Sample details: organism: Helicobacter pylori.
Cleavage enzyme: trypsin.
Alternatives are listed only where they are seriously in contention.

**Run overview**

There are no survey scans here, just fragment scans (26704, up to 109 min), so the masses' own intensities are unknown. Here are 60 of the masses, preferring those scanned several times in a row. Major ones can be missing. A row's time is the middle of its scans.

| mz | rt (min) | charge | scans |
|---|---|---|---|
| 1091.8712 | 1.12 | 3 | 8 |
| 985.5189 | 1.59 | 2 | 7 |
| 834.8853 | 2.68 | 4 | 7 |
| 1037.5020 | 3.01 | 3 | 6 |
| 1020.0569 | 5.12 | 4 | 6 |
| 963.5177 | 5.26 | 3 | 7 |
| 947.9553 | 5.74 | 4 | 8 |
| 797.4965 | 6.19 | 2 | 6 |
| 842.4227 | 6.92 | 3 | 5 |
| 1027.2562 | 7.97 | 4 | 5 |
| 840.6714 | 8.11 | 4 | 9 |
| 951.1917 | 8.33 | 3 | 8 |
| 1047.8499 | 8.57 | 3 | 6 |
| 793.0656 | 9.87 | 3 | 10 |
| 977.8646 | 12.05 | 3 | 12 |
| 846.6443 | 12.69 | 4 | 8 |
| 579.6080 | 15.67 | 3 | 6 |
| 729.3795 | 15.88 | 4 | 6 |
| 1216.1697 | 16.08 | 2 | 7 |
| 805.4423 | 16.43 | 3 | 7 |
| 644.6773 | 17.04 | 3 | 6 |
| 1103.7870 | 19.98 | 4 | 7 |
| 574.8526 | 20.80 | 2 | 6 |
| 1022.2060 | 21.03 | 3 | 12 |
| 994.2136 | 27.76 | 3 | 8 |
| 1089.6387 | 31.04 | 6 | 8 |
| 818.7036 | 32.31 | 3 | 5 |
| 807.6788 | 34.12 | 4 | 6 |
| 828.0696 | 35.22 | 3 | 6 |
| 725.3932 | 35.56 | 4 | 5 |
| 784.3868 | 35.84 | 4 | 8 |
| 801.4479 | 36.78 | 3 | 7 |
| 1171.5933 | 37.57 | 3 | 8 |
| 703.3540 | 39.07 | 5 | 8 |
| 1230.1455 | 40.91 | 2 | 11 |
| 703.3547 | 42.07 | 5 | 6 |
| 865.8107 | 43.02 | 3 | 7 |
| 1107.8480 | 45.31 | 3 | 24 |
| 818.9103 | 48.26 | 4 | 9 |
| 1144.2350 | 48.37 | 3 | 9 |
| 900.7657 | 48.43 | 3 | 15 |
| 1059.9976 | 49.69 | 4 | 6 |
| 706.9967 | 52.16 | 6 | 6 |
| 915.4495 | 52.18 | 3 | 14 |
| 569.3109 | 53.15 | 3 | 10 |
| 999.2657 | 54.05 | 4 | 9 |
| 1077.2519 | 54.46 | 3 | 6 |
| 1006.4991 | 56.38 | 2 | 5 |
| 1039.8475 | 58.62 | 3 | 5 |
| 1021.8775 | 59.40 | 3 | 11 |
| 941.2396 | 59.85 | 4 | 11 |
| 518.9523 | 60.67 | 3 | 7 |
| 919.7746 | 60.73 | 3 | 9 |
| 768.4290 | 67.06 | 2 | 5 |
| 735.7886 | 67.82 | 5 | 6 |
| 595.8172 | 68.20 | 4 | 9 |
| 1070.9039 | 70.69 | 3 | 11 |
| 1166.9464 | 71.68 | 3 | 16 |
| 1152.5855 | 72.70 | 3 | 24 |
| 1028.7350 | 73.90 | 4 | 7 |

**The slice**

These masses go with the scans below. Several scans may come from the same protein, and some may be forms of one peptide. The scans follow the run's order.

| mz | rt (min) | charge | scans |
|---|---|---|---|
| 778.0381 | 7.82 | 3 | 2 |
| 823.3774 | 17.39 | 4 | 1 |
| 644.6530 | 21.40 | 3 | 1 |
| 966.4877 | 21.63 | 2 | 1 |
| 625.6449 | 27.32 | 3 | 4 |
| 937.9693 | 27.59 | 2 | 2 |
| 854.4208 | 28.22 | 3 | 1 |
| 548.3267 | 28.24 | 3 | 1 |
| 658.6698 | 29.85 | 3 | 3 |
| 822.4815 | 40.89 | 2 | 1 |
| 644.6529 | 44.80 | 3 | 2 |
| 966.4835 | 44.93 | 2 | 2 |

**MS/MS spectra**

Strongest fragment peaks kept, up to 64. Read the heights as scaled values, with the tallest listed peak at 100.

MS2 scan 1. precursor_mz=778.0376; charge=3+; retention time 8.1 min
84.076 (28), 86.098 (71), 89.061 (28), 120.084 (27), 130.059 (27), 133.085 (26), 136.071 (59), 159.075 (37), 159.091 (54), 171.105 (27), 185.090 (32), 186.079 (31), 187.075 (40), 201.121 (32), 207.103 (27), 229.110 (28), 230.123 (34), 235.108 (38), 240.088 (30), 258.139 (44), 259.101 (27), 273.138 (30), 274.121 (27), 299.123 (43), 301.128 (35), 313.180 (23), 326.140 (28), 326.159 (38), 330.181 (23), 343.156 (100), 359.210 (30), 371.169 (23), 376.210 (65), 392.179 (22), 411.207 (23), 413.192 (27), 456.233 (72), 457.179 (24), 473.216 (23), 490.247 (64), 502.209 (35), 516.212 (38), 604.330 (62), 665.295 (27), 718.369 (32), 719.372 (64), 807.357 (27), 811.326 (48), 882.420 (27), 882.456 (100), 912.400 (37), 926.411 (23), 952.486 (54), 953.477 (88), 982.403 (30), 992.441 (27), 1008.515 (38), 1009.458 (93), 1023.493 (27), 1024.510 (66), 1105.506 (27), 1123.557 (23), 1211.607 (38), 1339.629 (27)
Suggested sequence: unassigned

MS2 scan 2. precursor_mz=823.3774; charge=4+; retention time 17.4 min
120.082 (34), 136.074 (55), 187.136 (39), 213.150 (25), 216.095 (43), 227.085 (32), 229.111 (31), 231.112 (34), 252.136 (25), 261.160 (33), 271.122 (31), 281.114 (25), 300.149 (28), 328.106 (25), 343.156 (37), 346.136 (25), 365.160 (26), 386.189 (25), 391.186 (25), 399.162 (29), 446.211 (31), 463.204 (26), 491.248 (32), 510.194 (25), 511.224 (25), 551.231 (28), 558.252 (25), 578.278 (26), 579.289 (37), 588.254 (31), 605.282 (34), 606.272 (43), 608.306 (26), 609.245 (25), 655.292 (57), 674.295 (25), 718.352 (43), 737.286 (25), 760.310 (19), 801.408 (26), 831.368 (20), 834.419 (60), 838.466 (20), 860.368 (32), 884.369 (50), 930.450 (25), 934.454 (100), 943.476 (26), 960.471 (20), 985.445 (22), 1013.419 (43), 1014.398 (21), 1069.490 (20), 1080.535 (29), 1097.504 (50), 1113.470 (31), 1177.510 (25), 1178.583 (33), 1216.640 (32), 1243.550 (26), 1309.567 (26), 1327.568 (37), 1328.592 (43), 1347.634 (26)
Suggested sequence: FAYSHYDEVSQMVIATTSYYTDINTENK, probability 0.90
Source protein: a variant or close relative of Methyl-accepting chemotaxis protein TlpB (tlpB, A0A7K1NYX8)
Peaks accounted for:
immonium F: 120.082
immonium Y: 136.074
y2: 261.160
internal VSQM: 446.211
y4: 491.248
internal YSHY: 551.231
a5: 578.278
b5-H2O: 588.254
y5: 605.282
b5: 606.272
b11-H2O++: 655.292
y11++: 674.295
y6: 718.352
b7: 884.369
y8: 934.454
b8: 1013.419
y9: 1097.504
y10-NH3: 1243.550
b11-H2O: 1309.567
b11: 1327.568
b11 M+1: 1328.592
y11: 1347.634

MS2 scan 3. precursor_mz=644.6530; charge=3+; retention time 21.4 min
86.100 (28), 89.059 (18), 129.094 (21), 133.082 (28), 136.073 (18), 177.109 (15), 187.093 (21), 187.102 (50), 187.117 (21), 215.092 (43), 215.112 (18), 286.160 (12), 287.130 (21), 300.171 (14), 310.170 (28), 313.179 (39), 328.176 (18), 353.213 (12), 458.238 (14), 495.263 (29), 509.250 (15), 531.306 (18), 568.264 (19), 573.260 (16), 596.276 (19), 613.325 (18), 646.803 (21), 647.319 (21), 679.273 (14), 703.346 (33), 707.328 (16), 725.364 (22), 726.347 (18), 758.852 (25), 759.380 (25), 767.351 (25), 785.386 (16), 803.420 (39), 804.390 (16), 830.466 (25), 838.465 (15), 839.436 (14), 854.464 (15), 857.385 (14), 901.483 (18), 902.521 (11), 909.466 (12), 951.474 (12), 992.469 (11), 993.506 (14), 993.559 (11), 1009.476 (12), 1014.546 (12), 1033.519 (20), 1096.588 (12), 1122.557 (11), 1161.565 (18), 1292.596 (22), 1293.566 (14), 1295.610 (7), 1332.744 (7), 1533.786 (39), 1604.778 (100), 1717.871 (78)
Suggested sequence: DVLAQLMEH(cam)LETGQYK, probability 0.60; else DVLAQLME(cam)HLETGQYK, probability 0.10
Localization is not certain.
Source protein: a variant or close relative of Methyl-accepting chemotaxis protein TlpB (tlpB, A0A7K1NYX8), if the peptide is right
Peaks accounted for, assuming the first:
immonium Y: 136.073
a2: 187.102
y2: 310.170
b3: 328.176
y4: 495.263
internal LMEH(cam): 568.264
y10++: 646.803
y11++: 703.346
y6-H2O: 707.328
y6: 725.364
y12-NH3++: 758.852
y12++: 767.351
y9: 1161.565
y10: 1292.596
y12: 1533.786
y13: 1604.778
y14: 1717.871

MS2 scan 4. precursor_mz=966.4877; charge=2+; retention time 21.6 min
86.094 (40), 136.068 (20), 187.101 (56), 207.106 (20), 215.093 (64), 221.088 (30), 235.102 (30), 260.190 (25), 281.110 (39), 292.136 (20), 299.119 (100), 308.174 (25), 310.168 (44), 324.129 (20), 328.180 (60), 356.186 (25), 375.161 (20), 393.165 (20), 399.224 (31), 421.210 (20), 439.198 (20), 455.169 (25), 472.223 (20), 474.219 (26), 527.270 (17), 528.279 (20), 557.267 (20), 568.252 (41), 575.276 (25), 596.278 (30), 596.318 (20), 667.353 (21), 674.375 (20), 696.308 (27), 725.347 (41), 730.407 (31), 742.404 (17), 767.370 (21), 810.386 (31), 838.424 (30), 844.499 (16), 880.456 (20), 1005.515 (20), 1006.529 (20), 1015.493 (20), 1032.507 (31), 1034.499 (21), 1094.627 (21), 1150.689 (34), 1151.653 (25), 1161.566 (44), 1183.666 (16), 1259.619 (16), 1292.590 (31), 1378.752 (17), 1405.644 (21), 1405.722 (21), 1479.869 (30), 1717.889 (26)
Suggested sequence: DVLAQLMEH(cam)LETGQYK, probability 0.75
Source protein: a variant or close relative of Methyl-accepting chemotaxis protein TlpB (tlpB, A0A7K1NYX8), if the peptide is right
Peaks accounted for:
immonium L/I: 86.094
a2: 187.101
y2: 310.168
b3: 328.180
b4: 399.224
y3-NH3: 421.210
internal MEH(cam): 455.169
b5: 527.270
internal LMEH(cam): 568.252
y5: 596.318
y6: 725.347
y12++: 767.370
y7: 838.424
y8-NH3: 1015.493
y8: 1032.507
y9: 1161.566
y10: 1292.590
y11: 1405.644
y14: 1717.889

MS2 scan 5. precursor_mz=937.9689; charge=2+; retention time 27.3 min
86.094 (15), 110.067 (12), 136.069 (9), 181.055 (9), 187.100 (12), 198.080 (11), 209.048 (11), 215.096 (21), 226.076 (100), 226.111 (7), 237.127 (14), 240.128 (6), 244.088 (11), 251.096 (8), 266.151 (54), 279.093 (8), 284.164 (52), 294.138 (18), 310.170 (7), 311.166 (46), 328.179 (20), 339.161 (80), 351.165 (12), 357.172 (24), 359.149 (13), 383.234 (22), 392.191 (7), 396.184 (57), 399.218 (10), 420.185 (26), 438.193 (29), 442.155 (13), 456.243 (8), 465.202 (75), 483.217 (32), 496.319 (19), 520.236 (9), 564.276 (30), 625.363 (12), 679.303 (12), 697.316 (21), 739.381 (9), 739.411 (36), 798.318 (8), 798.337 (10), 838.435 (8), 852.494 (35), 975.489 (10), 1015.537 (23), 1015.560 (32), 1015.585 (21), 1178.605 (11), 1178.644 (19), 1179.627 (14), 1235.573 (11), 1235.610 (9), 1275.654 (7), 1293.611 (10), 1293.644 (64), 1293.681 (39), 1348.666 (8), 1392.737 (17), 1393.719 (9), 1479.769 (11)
Suggested sequence: DVLAQLMEHLETGQYK, probability 0.90
Source protein: a variant or close relative of Methyl-accepting chemotaxis protein TlpB (tlpB, A0A7K1NYX8)
Peaks accounted for:
immonium L/I: 86.094
immonium H: 110.067
a2: 187.100
b2: 215.096
y2: 310.170
b3: 328.179
b4: 399.218
y7: 838.435
y8: 975.489
y10: 1235.573
y11: 1348.666

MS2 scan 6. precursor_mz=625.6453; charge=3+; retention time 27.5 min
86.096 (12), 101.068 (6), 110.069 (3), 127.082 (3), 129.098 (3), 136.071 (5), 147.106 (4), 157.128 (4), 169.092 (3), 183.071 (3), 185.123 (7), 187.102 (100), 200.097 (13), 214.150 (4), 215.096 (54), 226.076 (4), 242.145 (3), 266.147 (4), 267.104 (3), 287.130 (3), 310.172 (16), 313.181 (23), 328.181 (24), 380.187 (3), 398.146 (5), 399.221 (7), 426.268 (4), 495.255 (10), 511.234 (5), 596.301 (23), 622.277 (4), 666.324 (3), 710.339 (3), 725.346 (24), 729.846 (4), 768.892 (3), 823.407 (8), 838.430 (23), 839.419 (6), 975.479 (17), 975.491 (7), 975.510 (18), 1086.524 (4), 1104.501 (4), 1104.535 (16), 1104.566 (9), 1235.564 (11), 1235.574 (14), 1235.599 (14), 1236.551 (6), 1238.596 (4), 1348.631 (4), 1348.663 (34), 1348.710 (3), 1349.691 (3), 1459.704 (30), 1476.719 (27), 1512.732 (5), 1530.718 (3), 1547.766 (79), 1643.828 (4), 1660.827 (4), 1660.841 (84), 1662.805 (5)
Same neutral mass as scan 5, in a different charge state and at about the same time. Recurring here: scan 5's b3, b4, y2, y7, y8, y10 and y11.
Suggested sequence: DVLAQLMEHLETGQYK, probability 0.99
Source protein: a variant or close relative of Methyl-accepting chemotaxis protein TlpB (tlpB, A0A7K1NYX8)
Peaks accounted for:
immonium L/I: 86.096
immonium Q: 101.068
immonium H: 110.069
internal EH: 267.104
internal TGQ: 287.130
y2: 310.172
internal LAQ: 313.181
b3: 328.181
internal EHL: 380.187
internal MEH: 398.146
b4: 399.221
internal LAQL: 426.268
y4: 495.255
internal LMEH: 511.234
y5: 596.301
y11-NH3++: 666.324
b13-H2O++: 710.339
y6: 725.346
y12-H2O++: 729.846
y7: 838.430
y8: 975.491
y9-H2O: 1086.524
y9: 1104.535
y10: 1235.574
y11: 1348.663
y12-NH3: 1459.704
y12: 1476.719
y13-NH3: 1530.718
y13: 1547.766
y14-NH3: 1643.828
y14: 1660.841

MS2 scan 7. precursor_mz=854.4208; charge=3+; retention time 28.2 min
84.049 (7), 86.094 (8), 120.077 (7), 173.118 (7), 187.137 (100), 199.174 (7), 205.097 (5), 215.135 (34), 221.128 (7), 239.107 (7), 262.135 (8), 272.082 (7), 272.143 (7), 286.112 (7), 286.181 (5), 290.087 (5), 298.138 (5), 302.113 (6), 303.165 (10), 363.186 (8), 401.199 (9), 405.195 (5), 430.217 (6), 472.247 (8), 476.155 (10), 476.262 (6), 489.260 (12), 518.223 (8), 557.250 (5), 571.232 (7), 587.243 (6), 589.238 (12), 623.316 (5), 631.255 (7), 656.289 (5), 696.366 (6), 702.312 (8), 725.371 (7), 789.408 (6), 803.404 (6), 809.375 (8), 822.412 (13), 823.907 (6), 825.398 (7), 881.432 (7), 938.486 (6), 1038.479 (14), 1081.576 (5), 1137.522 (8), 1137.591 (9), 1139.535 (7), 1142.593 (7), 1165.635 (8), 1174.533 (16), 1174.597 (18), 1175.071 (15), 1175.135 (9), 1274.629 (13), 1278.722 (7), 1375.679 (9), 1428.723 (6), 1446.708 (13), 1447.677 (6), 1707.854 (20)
Suggested sequence: TLADSSDILNIATHVSETAMNLDK at M+2, probability 0.60; else TLADSSDILNIATHVNGTTM(ox)NLDK at M+1, probability 0.15; else TLADSSDILN(deam)IATHVSETAMNLDK at M+1, probability 0.05
Source protein: Methyl-accepting chemotaxis protein TlpB (tlpB, A0A7K1NYX8), if the peptide is right
Peaks accounted for, assuming the first:
immonium L/I: 86.094
a2: 187.137
b2: 215.135
y2: 262.135
b3: 286.181
b4: 401.199
y4-NH3: 472.247
y4: 489.260
b6-H2O: 557.250
b8: 803.404
y15++: 822.412
y21++: 1137.522

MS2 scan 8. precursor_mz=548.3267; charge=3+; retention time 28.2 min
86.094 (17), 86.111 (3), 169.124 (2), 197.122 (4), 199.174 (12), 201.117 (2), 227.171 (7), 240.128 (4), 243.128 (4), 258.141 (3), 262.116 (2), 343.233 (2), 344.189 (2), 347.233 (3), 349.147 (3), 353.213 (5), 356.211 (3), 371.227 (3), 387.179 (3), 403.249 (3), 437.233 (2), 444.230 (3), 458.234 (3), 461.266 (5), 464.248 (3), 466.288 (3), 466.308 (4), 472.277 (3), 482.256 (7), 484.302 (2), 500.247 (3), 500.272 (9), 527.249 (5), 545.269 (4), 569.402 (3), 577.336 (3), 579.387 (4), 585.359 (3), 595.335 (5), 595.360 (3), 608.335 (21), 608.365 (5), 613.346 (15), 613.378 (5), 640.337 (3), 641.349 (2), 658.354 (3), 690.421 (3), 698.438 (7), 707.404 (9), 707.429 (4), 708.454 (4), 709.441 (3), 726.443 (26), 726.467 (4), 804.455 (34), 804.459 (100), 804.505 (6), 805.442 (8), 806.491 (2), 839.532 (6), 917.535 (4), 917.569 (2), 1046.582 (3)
Suggested sequence: LIIGSLEIPVFNSIK, probability 0.99
Source protein: Glyceraldehyde-3-phosphate dehydrogenase (gapA, P55971)
Peaks accounted for:
immonium L/I: 86.094
a2: 199.174
b2: 227.171
internal IGS-H2O: 240.128
internal LE: 243.128
internal IGS: 258.141
internal FN: 262.116
internal PVF: 344.189
y3: 347.233
internal FNS: 349.147
internal LEI: 356.211
internal IIGS: 371.227
internal GSLE: 387.179
y4-NH3: 444.230
internal PVFN: 458.234
y4: 461.266
b5-H2O: 466.308
b5: 484.302
internal PVFNS: 545.269
b6-H2O: 579.387
y5: 608.335
internal PVFNSI: 658.354
a7: 698.438
y6: 707.404
b7: 726.443
y7: 804.459
b8: 839.532
y8: 917.535
y9: 1046.582

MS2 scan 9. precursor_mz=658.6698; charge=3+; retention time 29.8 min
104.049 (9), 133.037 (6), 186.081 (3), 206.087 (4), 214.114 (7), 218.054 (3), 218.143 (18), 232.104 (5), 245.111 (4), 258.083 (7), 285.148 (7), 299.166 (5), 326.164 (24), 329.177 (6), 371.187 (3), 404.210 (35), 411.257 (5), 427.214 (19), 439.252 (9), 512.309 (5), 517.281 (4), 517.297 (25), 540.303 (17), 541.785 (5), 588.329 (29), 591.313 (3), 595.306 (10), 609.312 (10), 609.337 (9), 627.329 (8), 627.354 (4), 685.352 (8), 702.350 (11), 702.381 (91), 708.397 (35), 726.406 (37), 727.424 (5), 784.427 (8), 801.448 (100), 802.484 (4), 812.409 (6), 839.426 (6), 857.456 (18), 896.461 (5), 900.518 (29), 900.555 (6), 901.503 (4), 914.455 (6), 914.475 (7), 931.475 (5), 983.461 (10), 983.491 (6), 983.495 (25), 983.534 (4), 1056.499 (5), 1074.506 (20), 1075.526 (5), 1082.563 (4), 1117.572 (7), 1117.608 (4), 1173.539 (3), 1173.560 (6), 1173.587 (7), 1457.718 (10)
Suggested sequence: TPLDISVMGC(cam)VVNALGEAK, probability 0.98
Source protein: 4-hydroxy-3-methylbut-2-en-1-yl diphosphate synthase (flavodoxin) (ispG, Q9ZLL0)
Peaks accounted for:
internal VN: 214.114
y2: 218.143
internal NAL: 299.166
y3-H2O: 329.177
internal ALGE: 371.187
y4: 404.210
b4: 427.214
internal PLDI: 439.252
a5: 512.309
y5: 517.297
b5: 540.303
y6: 588.329
b6-H2O: 609.312
b6: 627.329
y7-NH3: 685.352
y7: 702.381
b7-H2O: 708.397
b7: 726.406
y8-NH3: 784.427
y8: 801.448
b8-H2O: 839.426
b8: 857.456
b9-H2O: 896.461
y9: 900.518
b9: 914.455
b10-H2O: 1056.499
b10: 1074.506
b10 M+1: 1075.526
y11: 1117.572
b11: 1173.560
b14: 1457.718

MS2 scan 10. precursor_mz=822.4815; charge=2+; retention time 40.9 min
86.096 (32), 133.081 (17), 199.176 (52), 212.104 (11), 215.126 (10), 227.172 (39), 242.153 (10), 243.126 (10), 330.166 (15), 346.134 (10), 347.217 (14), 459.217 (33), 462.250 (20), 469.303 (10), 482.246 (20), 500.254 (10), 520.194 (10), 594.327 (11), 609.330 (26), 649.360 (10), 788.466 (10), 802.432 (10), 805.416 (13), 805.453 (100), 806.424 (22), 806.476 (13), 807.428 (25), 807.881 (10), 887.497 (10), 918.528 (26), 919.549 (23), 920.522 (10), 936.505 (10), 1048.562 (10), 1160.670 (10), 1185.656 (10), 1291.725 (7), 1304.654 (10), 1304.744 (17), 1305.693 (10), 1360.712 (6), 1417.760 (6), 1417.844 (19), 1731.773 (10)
Relative to scan 8, the neutral mass is about 0.99 Da heavier. Shared peaks include scan 8's b2. Shifted by that mass: that scan's y4 to 462.250, y5 to 609.330, y7 to 805.453, y8 to 918.528.
Suggested sequence: LIIGSLEIPVFN(deam)SIK, probability 0.98
Source protein: Glyceraldehyde-3-phosphate dehydrogenase (gapA, P55971)
Peaks accounted for:
immonium L/I: 86.096
a2: 199.176
b2: 227.172
internal SLE: 330.166
y3: 347.217
internal PVFN(deam): 459.217
y4: 462.250
y5: 609.330
y7: 805.453
y8: 918.528
y10: 1160.670
y12: 1304.744
y13: 1417.760

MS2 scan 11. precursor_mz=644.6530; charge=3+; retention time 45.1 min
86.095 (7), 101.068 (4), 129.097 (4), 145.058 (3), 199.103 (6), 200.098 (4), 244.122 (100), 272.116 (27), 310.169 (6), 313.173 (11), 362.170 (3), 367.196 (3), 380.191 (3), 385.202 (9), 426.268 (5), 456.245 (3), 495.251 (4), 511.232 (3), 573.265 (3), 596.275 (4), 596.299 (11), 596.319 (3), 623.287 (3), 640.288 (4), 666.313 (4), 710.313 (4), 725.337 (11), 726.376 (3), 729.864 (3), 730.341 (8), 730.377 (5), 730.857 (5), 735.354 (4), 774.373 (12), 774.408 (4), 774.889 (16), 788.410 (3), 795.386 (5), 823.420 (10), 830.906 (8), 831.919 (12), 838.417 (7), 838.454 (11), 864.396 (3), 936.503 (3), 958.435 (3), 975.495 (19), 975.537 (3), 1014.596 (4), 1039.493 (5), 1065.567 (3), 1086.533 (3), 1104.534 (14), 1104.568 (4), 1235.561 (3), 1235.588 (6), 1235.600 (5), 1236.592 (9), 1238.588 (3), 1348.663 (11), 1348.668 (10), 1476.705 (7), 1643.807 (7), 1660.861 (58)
Against scan 5, this peptide measures about 57.01 Da heavier. Recurring here: scan 5's y2, y7, y8, y10 and y11. Shifted by that mass: scan 5's b2 to 272.116, b3 to 385.202.
Suggested sequence: (cam)-DVLAQLMEHLETGQYK, probability 0.50; else D(cam)VLAQLMEHLETGQYK, probability 0.15
Localization is not certain.
Source protein: a variant or close relative of Methyl-accepting chemotaxis protein TlpB (tlpB, A0A7K1NYX8), if the peptide is right
Peaks accounted for, assuming the first:
immonium L/I: 86.095
immonium Q: 101.068
a1: 145.058
internal AQ: 200.098
a2: 244.122
b2: 272.116
y2: 310.169
b3-H2O: 367.196
internal EHL: 380.191
b3: 385.202
internal LAQL: 426.268
b4: 456.245
y4: 495.251
internal LMEH: 511.232
y5: 596.299
y11-NH3++: 666.313
y6: 725.337
y12-H2O++: 729.864
y12-NH3++: 730.341
y12-H2O++ M+1: 730.377
y13++: 774.373
y14++: 830.906
y7: 838.417
y8-NH3: 958.435
y8: 975.495
y9-H2O: 1086.533
y9: 1104.534
y10: 1235.561
y11: 1348.663
y12: 1476.705
y14-NH3: 1643.807
y14: 1660.861

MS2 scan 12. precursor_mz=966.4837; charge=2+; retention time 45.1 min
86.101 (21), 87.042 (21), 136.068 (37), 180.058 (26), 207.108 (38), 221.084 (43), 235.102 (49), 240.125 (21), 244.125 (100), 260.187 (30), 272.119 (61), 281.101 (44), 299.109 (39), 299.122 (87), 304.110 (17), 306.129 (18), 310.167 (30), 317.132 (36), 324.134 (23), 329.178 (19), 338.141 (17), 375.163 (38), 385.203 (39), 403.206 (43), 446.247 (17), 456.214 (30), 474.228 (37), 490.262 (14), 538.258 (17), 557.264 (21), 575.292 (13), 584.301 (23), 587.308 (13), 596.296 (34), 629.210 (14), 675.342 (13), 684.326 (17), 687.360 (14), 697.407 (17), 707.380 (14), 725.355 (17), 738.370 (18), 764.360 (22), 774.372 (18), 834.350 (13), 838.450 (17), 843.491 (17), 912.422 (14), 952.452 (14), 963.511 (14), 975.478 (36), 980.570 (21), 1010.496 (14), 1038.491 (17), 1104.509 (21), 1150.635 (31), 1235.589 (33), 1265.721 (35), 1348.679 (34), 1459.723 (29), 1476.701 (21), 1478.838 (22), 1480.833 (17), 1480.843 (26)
Relative to scan 5, the neutral mass is about 57.03 Da heavier. The peaks in common include scan 5's y2, y7, y8, y10 and y11. Moved by the same mass: that scan's b2 to 272.119, b3 to 385.203.
Suggested sequence: (cam)-DVLAQLMEHLETGQYK, probability 0.55; else D(cam)VLAQLMEHLETGQYK, probability 0.15
Localization is not certain.
Source protein: a variant or close relative of Methyl-accepting chemotaxis protein TlpB (tlpB, A0A7K1NYX8), if the peptide is right
Peaks accounted for, assuming the first:
a2: 244.125
b2: 272.119
y2: 310.167
b3: 385.203
b5: 584.301
y5: 596.296
b6: 697.407
y6: 725.355
y13++: 774.372
y7: 838.450
y8: 975.478
y9: 1104.509
y10: 1235.589
y11: 1348.679
y12-NH3: 1459.723
y12: 1476.701

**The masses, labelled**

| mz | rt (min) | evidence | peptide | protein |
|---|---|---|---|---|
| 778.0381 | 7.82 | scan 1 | unlabelled | - |
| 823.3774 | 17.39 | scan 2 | FAYSHYDEVSQMVIATTSYYTDINTENK | a variant or close relative of tlpB |
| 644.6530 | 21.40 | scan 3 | DVLAQLMEH(cam)LETGQYK (uncertain) | a variant or close relative of tlpB, if the peptide is right |
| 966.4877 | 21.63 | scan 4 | DVLAQLMEH(cam)LETGQYK (uncertain) | a variant or close relative of tlpB, if the peptide is right |
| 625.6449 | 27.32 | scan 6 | DVLAQLMEHLETGQYK | a variant or close relative of tlpB |
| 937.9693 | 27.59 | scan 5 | DVLAQLMEHLETGQYK | a variant or close relative of tlpB |
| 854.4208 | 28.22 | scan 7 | TLADSSDILNIATHVSETAMNLDK at M+2 (uncertain) | tlpB, if the peptide is right |
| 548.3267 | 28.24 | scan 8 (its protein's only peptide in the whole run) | LIIGSLEIPVFNSIK | gapA (rests on one peptide) |
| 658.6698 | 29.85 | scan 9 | TPLDISVMGC(cam)VVNALGEAK | ispG |
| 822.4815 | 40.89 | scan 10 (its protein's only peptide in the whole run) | LIIGSLEIPVFN(deam)SIK | gapA (rests on one peptide) |
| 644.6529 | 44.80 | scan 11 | (cam)-DVLAQLMEHLETGQYK (uncertain) | a variant or close relative of tlpB, if the peptide is right |
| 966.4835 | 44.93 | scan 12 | (cam)-DVLAQLMEHLETGQYK (uncertain) | a variant or close relative of tlpB, if the peptide is right |

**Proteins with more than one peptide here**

- Scans 2, 5 and 6: 2 peptides of Methyl-accepting chemotaxis protein TlpB (tlpB, A0A7K1NYX8) or of its close relatives. Scans 3, 4, 7, 11 and 12 may belong here too.